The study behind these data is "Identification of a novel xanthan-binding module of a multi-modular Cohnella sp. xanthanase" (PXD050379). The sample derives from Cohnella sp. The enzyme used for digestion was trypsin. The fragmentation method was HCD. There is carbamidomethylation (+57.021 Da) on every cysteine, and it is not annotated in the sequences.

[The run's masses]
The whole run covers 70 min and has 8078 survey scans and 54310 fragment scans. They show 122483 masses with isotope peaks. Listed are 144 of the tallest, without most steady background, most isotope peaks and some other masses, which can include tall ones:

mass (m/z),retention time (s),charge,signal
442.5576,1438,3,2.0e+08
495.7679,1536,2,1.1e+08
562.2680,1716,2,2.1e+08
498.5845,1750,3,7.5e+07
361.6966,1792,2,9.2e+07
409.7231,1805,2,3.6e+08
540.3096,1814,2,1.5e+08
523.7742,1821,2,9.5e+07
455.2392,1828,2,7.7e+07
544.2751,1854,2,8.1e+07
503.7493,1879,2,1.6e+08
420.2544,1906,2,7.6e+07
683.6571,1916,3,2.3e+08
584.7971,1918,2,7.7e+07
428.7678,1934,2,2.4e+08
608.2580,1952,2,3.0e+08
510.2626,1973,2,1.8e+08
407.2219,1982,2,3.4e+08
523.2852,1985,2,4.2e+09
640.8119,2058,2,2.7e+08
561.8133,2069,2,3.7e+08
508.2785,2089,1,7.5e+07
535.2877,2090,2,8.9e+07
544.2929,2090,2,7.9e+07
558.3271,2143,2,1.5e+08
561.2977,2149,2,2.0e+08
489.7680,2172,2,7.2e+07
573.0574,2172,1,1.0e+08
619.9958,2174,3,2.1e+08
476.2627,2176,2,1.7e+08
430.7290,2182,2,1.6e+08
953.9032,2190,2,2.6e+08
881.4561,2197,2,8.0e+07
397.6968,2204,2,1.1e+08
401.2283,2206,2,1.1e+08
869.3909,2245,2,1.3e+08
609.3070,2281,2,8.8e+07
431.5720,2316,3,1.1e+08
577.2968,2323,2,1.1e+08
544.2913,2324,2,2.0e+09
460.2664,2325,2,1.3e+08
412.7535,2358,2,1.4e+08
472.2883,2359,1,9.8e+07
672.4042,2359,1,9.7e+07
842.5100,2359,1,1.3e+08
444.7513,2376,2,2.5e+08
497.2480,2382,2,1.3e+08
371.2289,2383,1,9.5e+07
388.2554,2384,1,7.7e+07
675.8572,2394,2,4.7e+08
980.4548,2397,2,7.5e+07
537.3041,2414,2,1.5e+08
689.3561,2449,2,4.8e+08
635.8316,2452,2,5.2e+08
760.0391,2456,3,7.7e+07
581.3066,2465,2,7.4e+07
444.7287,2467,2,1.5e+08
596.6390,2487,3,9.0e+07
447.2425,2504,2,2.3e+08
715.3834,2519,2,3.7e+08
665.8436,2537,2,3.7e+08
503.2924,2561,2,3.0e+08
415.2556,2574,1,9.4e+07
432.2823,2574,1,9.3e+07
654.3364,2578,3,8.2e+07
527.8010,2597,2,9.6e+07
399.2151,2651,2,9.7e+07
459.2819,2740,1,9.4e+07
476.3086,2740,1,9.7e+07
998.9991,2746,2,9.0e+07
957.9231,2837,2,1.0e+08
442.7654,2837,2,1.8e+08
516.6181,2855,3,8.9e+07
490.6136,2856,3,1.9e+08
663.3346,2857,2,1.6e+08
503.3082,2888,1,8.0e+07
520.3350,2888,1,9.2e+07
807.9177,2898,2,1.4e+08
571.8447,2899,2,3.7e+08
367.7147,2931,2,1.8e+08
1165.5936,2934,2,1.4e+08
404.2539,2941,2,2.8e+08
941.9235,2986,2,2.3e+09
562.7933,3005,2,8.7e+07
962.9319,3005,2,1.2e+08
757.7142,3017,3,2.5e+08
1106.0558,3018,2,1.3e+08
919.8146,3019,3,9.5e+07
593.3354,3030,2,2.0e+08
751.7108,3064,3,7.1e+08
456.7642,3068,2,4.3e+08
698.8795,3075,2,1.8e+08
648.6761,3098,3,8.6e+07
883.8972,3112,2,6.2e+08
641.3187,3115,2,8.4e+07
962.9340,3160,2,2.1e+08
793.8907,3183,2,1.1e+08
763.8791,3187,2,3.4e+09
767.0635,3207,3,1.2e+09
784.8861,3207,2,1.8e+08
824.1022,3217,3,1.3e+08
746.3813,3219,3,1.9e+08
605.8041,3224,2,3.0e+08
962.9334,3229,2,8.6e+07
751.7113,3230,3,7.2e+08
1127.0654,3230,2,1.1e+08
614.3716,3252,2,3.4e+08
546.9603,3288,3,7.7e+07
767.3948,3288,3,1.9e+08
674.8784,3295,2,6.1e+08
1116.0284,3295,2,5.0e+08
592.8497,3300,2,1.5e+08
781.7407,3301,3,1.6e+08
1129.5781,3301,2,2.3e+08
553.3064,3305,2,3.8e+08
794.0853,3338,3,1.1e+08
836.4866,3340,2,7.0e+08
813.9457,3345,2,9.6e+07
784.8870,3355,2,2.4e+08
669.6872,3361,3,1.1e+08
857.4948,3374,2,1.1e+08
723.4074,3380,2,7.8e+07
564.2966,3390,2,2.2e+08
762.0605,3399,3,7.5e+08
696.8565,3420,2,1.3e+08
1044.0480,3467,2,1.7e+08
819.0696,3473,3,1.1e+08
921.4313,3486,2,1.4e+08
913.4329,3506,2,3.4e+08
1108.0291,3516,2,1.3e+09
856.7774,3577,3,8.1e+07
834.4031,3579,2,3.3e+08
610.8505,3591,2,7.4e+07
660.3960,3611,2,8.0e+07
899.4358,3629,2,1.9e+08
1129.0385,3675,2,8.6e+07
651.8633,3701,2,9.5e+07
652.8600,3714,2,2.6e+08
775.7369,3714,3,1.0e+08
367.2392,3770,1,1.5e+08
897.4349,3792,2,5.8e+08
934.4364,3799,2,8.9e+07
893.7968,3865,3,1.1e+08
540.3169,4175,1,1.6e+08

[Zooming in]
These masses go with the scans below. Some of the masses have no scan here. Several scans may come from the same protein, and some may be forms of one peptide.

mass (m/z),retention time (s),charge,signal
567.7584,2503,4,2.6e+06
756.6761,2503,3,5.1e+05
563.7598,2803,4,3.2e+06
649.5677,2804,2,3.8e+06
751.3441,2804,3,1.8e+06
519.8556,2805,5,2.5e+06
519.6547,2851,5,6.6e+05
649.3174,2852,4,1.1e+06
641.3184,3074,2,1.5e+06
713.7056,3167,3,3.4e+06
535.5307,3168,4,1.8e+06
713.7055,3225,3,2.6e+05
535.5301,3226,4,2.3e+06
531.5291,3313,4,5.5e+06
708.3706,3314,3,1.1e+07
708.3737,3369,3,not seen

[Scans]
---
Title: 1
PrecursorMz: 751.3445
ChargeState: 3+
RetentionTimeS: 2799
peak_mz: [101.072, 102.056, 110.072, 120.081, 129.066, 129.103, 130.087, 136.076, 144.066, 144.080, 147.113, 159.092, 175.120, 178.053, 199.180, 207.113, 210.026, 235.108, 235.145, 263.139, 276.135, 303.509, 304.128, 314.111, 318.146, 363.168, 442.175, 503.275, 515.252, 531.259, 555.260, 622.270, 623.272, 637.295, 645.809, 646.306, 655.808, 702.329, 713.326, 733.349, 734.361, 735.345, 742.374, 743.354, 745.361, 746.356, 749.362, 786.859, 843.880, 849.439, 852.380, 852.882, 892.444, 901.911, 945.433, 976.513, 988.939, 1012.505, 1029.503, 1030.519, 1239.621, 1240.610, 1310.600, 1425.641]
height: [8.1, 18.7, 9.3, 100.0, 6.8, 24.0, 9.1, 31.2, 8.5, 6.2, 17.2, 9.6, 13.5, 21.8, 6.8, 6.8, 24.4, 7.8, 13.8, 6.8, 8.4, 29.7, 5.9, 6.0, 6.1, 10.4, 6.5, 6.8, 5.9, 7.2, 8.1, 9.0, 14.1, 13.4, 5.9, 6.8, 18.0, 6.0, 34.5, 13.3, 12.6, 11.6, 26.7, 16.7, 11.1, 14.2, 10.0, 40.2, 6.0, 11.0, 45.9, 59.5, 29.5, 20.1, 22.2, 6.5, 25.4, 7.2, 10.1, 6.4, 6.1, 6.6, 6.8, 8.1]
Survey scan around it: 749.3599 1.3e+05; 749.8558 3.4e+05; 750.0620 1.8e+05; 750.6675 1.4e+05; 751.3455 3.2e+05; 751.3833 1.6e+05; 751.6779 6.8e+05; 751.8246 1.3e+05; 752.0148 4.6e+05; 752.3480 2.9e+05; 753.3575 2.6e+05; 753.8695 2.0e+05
Top hit: AGFSSVMFDGSHHPYEENIK [0.99]
Source protein: Class II fructose-1,6-bisphosphate aldolase (fba, A0ABT6TRJ3, Cohnella hashimotonis)
Ions assigned:
101.072	a2
102.056	immonium E
110.072	immonium H
120.081	immonium F
129.066	b2
129.103	y1-18
130.087	y1-17
136.076	immonium Y
147.113	y1
207.113	internal FS-28
235.108	internal FS
276.135	b3
318.146	internal SVM
363.168	b4
515.252	y8(2+)
531.259	b6-18
655.808	y11(2+)
713.326	y12(2+)
786.859	y13(2+)
852.380	y14(2+)
852.882	y14(2+) iso1
892.444	y7
901.911	y15(2+)
945.433	y16(2+)
988.939	y17(2+)
1029.503	y8
1425.641	y12

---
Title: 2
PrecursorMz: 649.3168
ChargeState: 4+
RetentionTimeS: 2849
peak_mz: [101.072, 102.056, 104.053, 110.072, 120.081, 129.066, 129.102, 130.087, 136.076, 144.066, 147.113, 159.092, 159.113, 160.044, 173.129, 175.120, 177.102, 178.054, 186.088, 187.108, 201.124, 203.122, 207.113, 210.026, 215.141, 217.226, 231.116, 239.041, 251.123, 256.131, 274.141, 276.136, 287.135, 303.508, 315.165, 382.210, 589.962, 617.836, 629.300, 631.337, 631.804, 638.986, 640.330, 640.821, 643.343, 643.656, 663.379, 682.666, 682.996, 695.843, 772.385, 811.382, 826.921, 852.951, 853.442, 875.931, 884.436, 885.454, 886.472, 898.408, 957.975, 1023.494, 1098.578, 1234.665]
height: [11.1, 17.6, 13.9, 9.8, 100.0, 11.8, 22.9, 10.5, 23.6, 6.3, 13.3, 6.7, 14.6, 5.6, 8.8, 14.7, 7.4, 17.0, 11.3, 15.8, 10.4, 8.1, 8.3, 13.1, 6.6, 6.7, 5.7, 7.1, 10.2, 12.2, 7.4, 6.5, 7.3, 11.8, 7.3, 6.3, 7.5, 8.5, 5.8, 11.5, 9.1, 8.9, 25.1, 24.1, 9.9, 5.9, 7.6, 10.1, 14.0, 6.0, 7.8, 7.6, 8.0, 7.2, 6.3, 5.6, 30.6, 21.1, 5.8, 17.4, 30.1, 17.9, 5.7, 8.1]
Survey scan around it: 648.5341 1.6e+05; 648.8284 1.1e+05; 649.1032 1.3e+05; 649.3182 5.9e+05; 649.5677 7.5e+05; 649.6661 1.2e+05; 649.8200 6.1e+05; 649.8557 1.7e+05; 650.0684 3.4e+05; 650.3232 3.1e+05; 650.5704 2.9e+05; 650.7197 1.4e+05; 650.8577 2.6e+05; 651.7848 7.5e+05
Compared with scan 1, this peptide measures about 342.23 Da heavier. The peaks in common include scan 1's b2, b3 and y1. Moved by the same mass, divided by the ion's charge: that scan's y7 to 1234.665 (y10 here), y11(2+) to 826.921 (y14(2+) here), y12(2+) to 884.436 (y15(2+) here), y13(2+) to 957.975 (y16(2+) here), y14(2+) to 1023.494 (y17(2+) here).
Top hit: AGFSSVMFDGSHHPYEENIKLTK [0.90]
Source protein: Class II fructose-1,6-bisphosphate aldolase (fba, A0ABT6TRJ3, Cohnella hashimotonis)
Ions assigned:
101.072	a2
102.056	immonium E
104.053	immonium M
110.072	immonium H
120.081	immonium F
129.066	b2
129.102	y1-18
130.087	y1-17
136.076	immonium Y
147.113	y1
159.113	internal SV-28
187.108	internal SV
203.122	internal VM-28
215.141	internal LT
231.116	internal VM
256.131	internal SSV-18
274.141	internal SSV
276.136	b3
589.962	y15(3+)
617.836	y10(2+)
638.986	y16(3+)
682.666	y17(3+)
682.996	y17(3+) iso1
826.921	y14(2+)
875.931	y15-17(2+)
884.436	y15(2+)
957.975	y16(2+)
1023.494	y17(2+)
1234.665	y10

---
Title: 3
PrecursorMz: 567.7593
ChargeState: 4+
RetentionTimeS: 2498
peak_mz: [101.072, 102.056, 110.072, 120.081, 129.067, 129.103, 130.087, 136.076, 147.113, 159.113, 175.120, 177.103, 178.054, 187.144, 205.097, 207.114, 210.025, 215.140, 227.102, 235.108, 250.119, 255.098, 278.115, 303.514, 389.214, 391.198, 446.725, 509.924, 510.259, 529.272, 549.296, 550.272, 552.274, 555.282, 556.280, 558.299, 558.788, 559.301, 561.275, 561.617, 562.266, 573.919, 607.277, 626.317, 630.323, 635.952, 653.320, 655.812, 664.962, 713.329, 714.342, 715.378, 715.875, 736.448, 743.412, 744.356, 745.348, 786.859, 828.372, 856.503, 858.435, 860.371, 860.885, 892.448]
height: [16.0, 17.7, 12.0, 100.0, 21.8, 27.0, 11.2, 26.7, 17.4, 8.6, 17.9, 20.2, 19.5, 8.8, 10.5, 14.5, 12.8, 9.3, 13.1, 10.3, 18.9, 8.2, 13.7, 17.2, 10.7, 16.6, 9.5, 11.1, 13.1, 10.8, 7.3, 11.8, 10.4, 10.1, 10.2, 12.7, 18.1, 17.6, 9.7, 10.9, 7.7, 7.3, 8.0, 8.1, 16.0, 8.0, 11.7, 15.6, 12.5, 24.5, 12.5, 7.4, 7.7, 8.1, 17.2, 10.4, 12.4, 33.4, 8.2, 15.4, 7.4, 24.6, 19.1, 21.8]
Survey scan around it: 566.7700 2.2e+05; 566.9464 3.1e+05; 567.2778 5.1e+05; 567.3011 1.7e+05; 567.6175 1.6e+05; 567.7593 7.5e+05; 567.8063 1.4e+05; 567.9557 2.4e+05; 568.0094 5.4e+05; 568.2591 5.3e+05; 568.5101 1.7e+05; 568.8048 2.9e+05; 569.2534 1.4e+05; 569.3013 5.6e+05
Compared with scan 1, the neutral mass is about 16.00 Da heavier. Shared peaks include that scan's b2, y1, y7, y11(2+), y12(2+) and y13(2+). Shifted by that mass, divided by the ion's charge: scan 1's y14(2+) to 860.371.
Top hit: AGFSSVM(+15.99)FDGSHHPYEENIK [0.90]
Source protein: Class II fructose-1,6-bisphosphate aldolase (fba, A0ABT6TRJ3, Cohnella hashimotonis)
Ions assigned:
101.072	a2
102.056	immonium E
110.072	immonium H
120.081	immonium F
129.067	b2
129.103	y1-18
130.087	y1-17
136.076	immonium Y
147.113	y1
446.725	y7(2+)
573.919	y14(3+)
635.952	y16(3+)
655.812	y11(2+)
664.962	y17(3+)
713.329	y12(2+)
786.859	y13(2+)
860.371	y14(2+)
892.448	y7

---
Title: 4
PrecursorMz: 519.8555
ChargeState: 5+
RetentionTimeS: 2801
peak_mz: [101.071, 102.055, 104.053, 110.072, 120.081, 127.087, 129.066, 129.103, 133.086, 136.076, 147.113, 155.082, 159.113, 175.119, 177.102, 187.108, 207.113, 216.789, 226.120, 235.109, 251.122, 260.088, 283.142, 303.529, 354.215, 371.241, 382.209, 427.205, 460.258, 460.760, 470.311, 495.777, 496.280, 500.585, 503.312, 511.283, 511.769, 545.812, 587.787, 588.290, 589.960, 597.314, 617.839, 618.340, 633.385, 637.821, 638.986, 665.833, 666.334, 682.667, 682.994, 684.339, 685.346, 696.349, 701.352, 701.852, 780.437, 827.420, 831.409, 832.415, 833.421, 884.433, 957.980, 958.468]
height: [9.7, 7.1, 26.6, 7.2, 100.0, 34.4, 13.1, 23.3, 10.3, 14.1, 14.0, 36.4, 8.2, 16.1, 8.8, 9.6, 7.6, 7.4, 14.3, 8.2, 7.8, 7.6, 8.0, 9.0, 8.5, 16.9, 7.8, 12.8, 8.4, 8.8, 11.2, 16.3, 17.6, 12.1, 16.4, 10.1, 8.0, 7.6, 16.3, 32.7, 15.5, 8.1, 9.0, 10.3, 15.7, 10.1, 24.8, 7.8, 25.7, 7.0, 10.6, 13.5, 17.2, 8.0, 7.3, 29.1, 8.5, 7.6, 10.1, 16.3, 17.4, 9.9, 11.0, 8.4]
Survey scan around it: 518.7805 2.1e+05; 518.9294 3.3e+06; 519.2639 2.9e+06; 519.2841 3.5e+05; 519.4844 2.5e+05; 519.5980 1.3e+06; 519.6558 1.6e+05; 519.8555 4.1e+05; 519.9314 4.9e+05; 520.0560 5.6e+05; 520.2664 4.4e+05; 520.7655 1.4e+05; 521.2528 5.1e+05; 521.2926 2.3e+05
Top hit: AGFSSVMFDGSHHPYEENIKLTK via the M+1 peak [0.65]
Source protein: Class II fructose-1,6-bisphosphate aldolase (fba, A0ABT6TRJ3, Cohnella hashimotonis), if the peptide is right
Ions assigned:
101.071	a2
102.055	immonium E
104.053	immonium M
110.072	immonium H
120.081	immonium F
129.066	b2
129.103	y1-18
136.076	immonium Y
147.113	y1
260.088	internal DGS
589.960	y15(3+)
617.839	y10(2+)
618.340	y10(2+) iso1
638.986	y16(3+)
682.667	y17(3+)
884.433	y15(2+)
957.980	y16(2+)

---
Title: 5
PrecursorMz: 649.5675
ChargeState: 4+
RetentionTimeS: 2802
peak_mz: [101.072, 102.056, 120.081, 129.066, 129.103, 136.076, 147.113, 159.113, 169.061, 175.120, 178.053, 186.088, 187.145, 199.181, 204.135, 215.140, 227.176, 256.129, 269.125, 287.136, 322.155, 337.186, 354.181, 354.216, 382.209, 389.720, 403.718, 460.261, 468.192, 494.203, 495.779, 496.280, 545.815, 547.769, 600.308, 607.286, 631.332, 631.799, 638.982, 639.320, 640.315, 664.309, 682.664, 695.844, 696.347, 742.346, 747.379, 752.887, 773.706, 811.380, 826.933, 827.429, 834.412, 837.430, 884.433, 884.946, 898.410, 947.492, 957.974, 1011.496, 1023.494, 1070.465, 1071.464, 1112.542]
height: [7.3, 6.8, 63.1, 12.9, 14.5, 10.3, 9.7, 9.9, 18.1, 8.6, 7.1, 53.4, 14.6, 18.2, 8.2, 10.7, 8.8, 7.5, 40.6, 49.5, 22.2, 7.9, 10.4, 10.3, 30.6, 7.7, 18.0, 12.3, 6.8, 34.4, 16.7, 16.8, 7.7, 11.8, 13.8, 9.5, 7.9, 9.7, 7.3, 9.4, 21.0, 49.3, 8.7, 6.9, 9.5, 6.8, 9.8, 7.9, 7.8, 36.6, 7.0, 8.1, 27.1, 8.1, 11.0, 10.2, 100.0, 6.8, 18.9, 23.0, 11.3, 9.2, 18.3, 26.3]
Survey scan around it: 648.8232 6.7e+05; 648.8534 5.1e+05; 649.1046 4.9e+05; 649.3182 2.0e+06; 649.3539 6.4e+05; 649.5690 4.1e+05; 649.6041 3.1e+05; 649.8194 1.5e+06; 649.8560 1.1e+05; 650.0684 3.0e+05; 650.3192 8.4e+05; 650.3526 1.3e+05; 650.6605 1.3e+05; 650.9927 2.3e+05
Top hit: AGFSSVMFDGSHHPYEENIKLTK via the M+1 peak [0.85]
Source protein: Class II fructose-1,6-bisphosphate aldolase (fba, A0ABT6TRJ3, Cohnella hashimotonis)
Ions assigned:
101.072	a2
102.056	immonium E
120.081	immonium F
129.066	b2
129.103	y1-18
136.076	immonium Y
147.113	y1
638.982	y16(3+)
639.320	y16(3+) iso1
682.664	y17(3+)
773.706	y20(3+)
826.933	y14(2+)
827.429	y14(2+) iso1
884.433	y15(2+)
957.974	y16(2+)
1023.494	y17(2+)

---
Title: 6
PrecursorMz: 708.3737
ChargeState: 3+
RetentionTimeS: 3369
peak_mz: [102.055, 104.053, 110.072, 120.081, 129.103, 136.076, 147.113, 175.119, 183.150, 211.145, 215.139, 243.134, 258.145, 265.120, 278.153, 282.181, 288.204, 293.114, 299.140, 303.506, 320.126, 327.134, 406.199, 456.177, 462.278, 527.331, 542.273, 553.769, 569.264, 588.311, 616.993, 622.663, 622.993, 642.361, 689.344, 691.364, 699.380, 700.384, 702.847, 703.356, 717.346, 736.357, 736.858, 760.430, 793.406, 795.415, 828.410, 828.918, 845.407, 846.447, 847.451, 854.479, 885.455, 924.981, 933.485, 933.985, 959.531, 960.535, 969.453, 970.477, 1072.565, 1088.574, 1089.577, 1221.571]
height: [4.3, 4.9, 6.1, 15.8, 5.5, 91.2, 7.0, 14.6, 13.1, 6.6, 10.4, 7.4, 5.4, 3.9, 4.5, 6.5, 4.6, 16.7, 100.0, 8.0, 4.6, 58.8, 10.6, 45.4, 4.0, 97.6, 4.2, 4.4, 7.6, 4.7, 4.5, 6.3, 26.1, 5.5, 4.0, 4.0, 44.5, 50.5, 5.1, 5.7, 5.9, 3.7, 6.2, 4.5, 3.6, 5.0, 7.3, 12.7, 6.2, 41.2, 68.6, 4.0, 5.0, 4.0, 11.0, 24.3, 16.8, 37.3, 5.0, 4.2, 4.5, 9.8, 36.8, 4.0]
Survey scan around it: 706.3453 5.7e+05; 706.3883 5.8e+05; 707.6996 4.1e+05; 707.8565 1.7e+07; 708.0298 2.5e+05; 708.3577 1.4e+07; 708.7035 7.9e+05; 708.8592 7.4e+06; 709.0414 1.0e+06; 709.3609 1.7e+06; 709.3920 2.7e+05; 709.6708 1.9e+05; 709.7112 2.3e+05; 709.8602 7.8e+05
Top hit: SGLPIALHLDHGSTFDIAMK [0.90]
Source protein: Class II fructose-1,6-bisphosphate aldolase (fba, A0ABT6TRJ3, Cohnella hashimotonis)
Ions assigned:
104.053	immonium M
110.072	immonium H
120.081	immonium F
129.103	y1-18
147.113	y1
258.145	b3
278.153	y2
462.278	y4
553.769	y10(2+)
622.663	y17(3+)
691.364	b14-18(2+)
700.384	b14(2+)
736.357	y13(2+)
736.858	y13(2+) iso1
828.410	y15(2+)
828.918	y15(2+) iso1
924.981	y17-17(2+)
933.485	y17(2+)
933.985	y17(2+) iso1
1221.571	y11
Probably co-isolated: YYELFGDPAALR [z=2] - y1 175.119, y2 288.204, b2 327.134, b3 456.177, y5 527.331, b4 569.264, y6 642.361, y7 699.380, y8 846.447, y9 959.531, y10 1088.574

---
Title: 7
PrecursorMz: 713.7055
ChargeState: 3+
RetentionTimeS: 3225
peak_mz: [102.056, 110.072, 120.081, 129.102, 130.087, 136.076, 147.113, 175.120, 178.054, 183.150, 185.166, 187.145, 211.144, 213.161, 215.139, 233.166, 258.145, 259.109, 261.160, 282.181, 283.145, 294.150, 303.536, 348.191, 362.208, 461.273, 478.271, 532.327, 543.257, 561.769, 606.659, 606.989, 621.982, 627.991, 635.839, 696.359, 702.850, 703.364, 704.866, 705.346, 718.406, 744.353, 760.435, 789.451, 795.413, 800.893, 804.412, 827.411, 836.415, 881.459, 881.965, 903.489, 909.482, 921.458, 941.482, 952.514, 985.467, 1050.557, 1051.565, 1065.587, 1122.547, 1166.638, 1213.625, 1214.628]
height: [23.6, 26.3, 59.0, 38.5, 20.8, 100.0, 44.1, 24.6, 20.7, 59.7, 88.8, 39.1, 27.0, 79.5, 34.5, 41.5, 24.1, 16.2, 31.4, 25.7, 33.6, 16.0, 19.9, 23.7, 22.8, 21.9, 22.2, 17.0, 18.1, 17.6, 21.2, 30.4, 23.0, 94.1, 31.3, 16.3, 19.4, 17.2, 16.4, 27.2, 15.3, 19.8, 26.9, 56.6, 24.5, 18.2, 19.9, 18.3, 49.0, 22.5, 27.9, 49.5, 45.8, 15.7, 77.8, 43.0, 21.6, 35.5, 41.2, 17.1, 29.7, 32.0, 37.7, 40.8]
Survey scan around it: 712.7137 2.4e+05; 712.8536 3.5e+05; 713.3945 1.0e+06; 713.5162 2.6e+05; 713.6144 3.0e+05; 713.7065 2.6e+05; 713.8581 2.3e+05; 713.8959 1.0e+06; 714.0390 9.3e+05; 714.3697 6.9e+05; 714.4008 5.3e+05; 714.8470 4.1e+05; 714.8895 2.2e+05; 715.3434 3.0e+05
Compared with scan 6, the neutral mass is about 16.00 Da heavier. Shared peaks include that scan's b3 and y1. Moved by the same mass, divided by the ion's charge: that scan's y2 to 294.150, y4 to 478.271, y10(2+) to 561.769, y13(2+) to 744.353, y15(2+) to 836.415.
Top hit: SGLPIALHLDHGSTFDIAM(+15.99)K [0.99]
Source protein: Class II fructose-1,6-bisphosphate aldolase (fba, A0ABT6TRJ3, Cohnella hashimotonis)
Ions assigned:
110.072	immonium H
120.081	immonium F
129.102	y1-18
130.087	y1-17
147.113	y1
258.145	b3
282.181	internal PIA
294.150	y2
478.271	y4
532.327	internal PIALH
561.769	y10(2+)
627.991	y17(3+)
744.353	y13(2+)
800.893	y14(2+)
804.412	y15-64(2+)
827.411	y15-18(2+)
836.415	y15(2+)
909.482	y17-64(2+)
941.482	y17(2+)
985.467	y9

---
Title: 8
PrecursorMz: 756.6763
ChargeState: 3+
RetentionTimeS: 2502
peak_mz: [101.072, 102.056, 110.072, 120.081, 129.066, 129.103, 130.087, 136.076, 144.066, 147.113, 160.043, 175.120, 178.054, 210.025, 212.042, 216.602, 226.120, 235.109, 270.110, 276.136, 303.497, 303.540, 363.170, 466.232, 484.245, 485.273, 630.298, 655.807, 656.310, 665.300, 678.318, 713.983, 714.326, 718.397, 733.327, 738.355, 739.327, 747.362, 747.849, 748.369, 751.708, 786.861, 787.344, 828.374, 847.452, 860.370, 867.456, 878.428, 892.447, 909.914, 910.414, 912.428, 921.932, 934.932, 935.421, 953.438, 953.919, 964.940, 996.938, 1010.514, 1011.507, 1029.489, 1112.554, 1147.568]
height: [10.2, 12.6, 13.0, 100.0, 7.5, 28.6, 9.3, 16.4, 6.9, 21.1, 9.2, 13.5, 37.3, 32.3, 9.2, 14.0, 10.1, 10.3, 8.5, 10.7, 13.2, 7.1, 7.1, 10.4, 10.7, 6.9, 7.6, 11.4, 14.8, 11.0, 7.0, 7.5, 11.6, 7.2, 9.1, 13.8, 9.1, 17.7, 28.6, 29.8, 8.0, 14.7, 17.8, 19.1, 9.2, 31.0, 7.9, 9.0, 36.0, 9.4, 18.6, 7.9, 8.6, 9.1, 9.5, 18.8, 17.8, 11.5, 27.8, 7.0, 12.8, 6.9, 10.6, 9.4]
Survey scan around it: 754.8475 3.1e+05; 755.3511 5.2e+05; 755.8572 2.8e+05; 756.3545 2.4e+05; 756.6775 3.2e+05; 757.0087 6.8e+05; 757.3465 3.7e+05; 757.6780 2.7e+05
Same neutral mass as scan 3, at another charge and at about the same time. The peaks in common include that scan's b2, y1, y7, y11(2+), y13(2+) and y14(2+).
Top hit: AGFSSVM(+15.99)FDGSHHPYEENIK [0.99]
Source protein: Class II fructose-1,6-bisphosphate aldolase (fba, A0ABT6TRJ3, Cohnella hashimotonis)
Ions assigned:
101.072	a2
102.056	immonium E
110.072	immonium H
120.081	immonium F
129.066	b2
129.103	y1-18
130.087	y1-17
136.076	immonium Y
147.113	y1
276.136	b3
363.170	b4
485.273	y4-18
655.807	y11(2+)
656.310	y11(2+) iso1
786.861	y13(2+)
828.374	y14-64(2+)
860.370	y14(2+)
892.447	y7
909.914	y15(2+)
910.414	y15(2+) iso1
953.438	y16(2+)
964.940	y17-64(2+)
996.938	y17(2+)
1011.507	y8-18
1029.489	y8

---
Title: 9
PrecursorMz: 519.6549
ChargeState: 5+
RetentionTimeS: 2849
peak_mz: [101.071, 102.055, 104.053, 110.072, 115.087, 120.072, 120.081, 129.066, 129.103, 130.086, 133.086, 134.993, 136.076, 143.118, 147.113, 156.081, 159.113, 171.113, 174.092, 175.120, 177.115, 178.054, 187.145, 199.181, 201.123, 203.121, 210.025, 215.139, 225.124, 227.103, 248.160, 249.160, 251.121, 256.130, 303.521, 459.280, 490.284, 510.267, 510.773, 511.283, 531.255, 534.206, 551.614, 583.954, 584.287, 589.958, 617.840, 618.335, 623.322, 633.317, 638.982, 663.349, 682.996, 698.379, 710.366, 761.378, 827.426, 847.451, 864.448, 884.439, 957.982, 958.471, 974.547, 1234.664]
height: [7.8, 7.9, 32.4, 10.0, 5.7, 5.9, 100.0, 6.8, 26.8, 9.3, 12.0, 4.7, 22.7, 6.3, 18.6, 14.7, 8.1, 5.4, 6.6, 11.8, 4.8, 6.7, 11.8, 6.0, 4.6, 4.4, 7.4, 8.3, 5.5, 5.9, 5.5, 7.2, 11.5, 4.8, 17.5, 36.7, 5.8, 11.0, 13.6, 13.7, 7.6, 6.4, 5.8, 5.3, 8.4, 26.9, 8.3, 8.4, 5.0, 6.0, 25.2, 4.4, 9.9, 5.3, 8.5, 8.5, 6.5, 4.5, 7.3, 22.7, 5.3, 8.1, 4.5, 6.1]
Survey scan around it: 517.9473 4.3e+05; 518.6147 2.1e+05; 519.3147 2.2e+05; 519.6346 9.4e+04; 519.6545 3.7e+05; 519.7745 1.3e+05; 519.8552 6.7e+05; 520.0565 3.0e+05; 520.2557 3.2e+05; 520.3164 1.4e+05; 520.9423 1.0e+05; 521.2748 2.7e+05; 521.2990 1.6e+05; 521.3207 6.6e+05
The same neutral mass as scan 2, at another charge and at about the same time. The peaks in common include scan 2's b2, y1, y10, y10(2+), y15(2+), y15(3+), y16(2+) and y16(3+).
Top hit: AGFSSVMFDGSHHPYEENIKLTK [0.90]
Source protein: Class II fructose-1,6-bisphosphate aldolase (fba, A0ABT6TRJ3, Cohnella hashimotonis)
Ions assigned:
101.071	a2
102.055	immonium E
104.053	immonium M
110.072	immonium H
120.081	immonium F
129.066	b2
129.103	y1-18
130.086	y1-17
136.076	immonium Y
147.113	y1
187.145	internal LT-28
215.139	internal LT
248.160	y2
531.255	b6-18
551.614	y14(3+)
589.958	y15(3+)
617.840	y10(2+)
638.982	y16(3+)
884.439	y15(2+)
957.982	y16(2+)
974.547	y8
1234.664	y10

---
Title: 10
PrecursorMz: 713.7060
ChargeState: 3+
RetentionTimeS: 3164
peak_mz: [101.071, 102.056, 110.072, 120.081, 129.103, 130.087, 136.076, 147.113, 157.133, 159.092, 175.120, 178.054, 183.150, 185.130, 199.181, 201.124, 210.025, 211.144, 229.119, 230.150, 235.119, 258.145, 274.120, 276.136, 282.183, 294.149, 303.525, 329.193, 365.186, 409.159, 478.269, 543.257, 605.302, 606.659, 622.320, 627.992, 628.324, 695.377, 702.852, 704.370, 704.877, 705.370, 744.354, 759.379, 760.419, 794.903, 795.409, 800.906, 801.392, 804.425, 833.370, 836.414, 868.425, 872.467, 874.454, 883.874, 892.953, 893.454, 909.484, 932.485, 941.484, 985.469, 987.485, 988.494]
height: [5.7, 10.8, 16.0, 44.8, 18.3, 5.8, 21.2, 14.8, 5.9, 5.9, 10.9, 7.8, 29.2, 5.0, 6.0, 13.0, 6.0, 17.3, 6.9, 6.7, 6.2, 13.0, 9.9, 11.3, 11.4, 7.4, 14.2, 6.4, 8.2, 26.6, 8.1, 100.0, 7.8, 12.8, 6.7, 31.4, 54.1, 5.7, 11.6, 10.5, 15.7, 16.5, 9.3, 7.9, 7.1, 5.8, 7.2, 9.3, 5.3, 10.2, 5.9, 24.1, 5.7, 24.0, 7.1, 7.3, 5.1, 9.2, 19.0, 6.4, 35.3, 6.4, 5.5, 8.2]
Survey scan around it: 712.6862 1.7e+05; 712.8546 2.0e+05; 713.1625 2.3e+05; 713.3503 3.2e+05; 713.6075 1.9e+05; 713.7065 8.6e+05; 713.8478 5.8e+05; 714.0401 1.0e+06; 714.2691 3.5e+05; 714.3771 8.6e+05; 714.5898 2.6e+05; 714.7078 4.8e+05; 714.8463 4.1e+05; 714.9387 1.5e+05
The same precursor as scan 7. The peaks in common include that scan's y2, y4, y9, y13(2+), y14(2+), y15(2+), y17(2+) and y17(3+).
Top hit: SGLPIALHLDHGSTFDIAM(+15.99)K [0.99]
Source protein: Class II fructose-1,6-bisphosphate aldolase (fba, A0ABT6TRJ3, Cohnella hashimotonis)
Ions assigned:
110.072	immonium H
120.081	immonium F
129.103	y1-18
130.087	y1-17
147.113	y1
230.150	a3
258.145	b3
276.136	y2-18
282.183	internal PIA
294.149	y2
365.186	y3
478.269	y4
627.992	y17(3+)
628.324	y17(3+) iso1
744.354	y13(2+)
800.906	y14(2+)
836.414	y15(2+)
892.953	y16(2+)
893.454	y16(2+) iso1
909.484	y17-64(2+)
932.485	y17-18(2+)
941.484	y17(2+)
985.469	y9

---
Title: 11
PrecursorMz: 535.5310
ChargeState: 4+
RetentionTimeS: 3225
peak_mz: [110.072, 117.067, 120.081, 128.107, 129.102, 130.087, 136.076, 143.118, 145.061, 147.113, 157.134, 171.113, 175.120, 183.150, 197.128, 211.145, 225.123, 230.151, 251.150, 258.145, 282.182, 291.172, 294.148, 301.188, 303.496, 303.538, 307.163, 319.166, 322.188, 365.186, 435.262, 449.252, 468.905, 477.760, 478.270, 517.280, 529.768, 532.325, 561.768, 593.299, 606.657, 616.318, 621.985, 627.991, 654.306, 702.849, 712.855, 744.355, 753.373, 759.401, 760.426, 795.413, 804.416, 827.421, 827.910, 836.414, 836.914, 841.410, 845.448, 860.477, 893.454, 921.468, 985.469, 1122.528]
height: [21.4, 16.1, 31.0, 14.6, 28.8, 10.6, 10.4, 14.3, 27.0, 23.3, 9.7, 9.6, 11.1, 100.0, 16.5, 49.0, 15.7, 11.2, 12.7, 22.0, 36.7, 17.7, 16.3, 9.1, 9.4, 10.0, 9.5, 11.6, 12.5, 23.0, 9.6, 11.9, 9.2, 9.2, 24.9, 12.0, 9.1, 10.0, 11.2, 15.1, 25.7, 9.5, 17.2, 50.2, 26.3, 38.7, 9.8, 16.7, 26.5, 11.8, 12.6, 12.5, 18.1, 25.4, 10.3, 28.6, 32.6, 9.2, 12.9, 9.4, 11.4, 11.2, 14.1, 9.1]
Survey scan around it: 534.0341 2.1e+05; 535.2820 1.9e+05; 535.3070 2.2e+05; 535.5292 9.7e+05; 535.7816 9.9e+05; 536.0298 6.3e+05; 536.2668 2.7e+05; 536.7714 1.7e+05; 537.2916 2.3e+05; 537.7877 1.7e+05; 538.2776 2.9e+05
The same neutral mass as scan 7, at another charge and at about the same time. The peaks in common include that scan's y1, y2, y4, y9, y10(2+), y13(2+), y15(2+) and y17(3+).
Top hit: SGLPIALHLDHGSTFDIAM(+15.99)K [0.99]
Source protein: Class II fructose-1,6-bisphosphate aldolase (fba, A0ABT6TRJ3, Cohnella hashimotonis)
Ions assigned:
110.072	immonium H
117.067	a2
120.081	immonium F
129.102	y1-18
130.087	y1-17
145.061	b2
147.113	y1
230.151	a3
258.145	b3
282.182	internal PIA
294.148	y2
301.188	y3-64
322.188	internal ALH
365.186	y3
478.270	y4
529.768	y10-64(2+)
532.325	internal PIALH
561.768	y10(2+)
593.299	y5
627.991	y17(3+)
744.355	y13(2+)
804.416	y15-64(2+)
836.414	y15(2+)
836.914	y15(2+) iso1
841.410	y7
921.468	y9-64
985.469	y9
1122.528	y10

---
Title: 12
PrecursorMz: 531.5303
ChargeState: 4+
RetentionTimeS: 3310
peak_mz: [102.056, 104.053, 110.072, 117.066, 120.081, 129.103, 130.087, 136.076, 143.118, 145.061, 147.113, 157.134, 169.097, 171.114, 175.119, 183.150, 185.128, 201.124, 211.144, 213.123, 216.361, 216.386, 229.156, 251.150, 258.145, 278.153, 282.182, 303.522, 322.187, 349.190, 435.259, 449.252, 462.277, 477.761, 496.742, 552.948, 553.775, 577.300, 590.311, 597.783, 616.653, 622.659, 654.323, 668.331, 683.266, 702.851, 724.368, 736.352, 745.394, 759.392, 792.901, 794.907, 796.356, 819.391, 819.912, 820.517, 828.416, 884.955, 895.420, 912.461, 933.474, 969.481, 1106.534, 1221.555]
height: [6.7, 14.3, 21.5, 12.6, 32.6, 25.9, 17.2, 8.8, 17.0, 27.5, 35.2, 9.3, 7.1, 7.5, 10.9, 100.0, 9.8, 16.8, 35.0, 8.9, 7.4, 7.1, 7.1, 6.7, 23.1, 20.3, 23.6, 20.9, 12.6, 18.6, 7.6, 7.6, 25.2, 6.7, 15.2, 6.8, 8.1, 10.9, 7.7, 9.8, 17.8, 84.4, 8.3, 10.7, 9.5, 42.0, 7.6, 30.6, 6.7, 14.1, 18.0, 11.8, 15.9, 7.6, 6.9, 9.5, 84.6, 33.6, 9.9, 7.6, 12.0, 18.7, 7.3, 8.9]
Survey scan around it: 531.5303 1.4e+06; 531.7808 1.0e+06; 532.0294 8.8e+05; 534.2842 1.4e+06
The same neutral mass as scan 6, in a different charge state. The peaks in common include that scan's y2, y4, y10(2+), y11, y13(2+), y15(2+), y17(2+) and y17(3+).
Top hit: SGLPIALHLDHGSTFDIAMK [0.99]
Source protein: Class II fructose-1,6-bisphosphate aldolase (fba, A0ABT6TRJ3, Cohnella hashimotonis)
Ions assigned:
104.053	immonium M
110.072	immonium H
117.066	a2
120.081	immonium F
129.103	y1-18
130.087	y1-17
143.118	internal GL-28
145.061	b2
147.113	y1
157.134	internal IA-28
171.114	internal GL
183.150	internal LP-28
185.128	internal IA
211.144	internal LP
251.150	internal LH
258.145	b3
278.153	y2
282.182	internal PIA
322.187	internal ALH
349.190	y3
462.277	y4
553.775	y10(2+)
577.300	y5
590.311	y16(3+)
622.659	y17(3+)
724.368	y6
736.352	y13(2+)
792.901	y14(2+)
819.912	y15-17(2+)
828.416	y15(2+)
884.955	y16(2+)
895.420	y8-17
912.461	y8
933.474	y17(2+)
969.481	y9
1106.534	y10
1221.555	y11

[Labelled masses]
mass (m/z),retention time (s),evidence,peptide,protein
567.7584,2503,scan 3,AGFSSVM(+15.99)FDGSHHPYEENIK,fba
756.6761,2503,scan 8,AGFSSVM(+15.99)FDGSHHPYEENIK,fba
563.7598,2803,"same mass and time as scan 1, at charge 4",AGFSSVMFDGSHHPYEENIK,fba
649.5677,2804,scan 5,AGFSSVMFDGSHHPYEENIKLTK via the M+1 peak,fba
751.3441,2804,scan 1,AGFSSVMFDGSHHPYEENIK,fba
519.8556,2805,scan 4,AGFSSVMFDGSHHPYEENIKLTK via the M+1 peak (uncertain),"fba, if the peptide is right"
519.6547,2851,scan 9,AGFSSVMFDGSHHPYEENIKLTK,fba
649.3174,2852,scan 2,AGFSSVMFDGSHHPYEENIKLTK,fba
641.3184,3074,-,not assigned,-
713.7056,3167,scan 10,SGLPIALHLDHGSTFDIAM(+15.99)K,fba
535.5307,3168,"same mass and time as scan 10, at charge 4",SGLPIALHLDHGSTFDIAM(+15.99)K,fba
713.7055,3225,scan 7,SGLPIALHLDHGSTFDIAM(+15.99)K,fba
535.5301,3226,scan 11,SGLPIALHLDHGSTFDIAM(+15.99)K,fba
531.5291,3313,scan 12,SGLPIALHLDHGSTFDIAMK,fba
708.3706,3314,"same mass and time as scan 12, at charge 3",SGLPIALHLDHGSTFDIAMK,fba
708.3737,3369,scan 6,SGLPIALHLDHGSTFDIAMK,fba

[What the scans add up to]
- Scans 1, 2, 3, 5, 6, 7, 8, 9, 10, 11 and 12: 3 peptides of Class II fructose-1,6-bisphosphate aldolase (fba, A0ABT6TRJ3, Cohnella hashimotonis). These scans cover residues 73-92 and 96-118 of its 284 residues. Scan 4 may belong here too.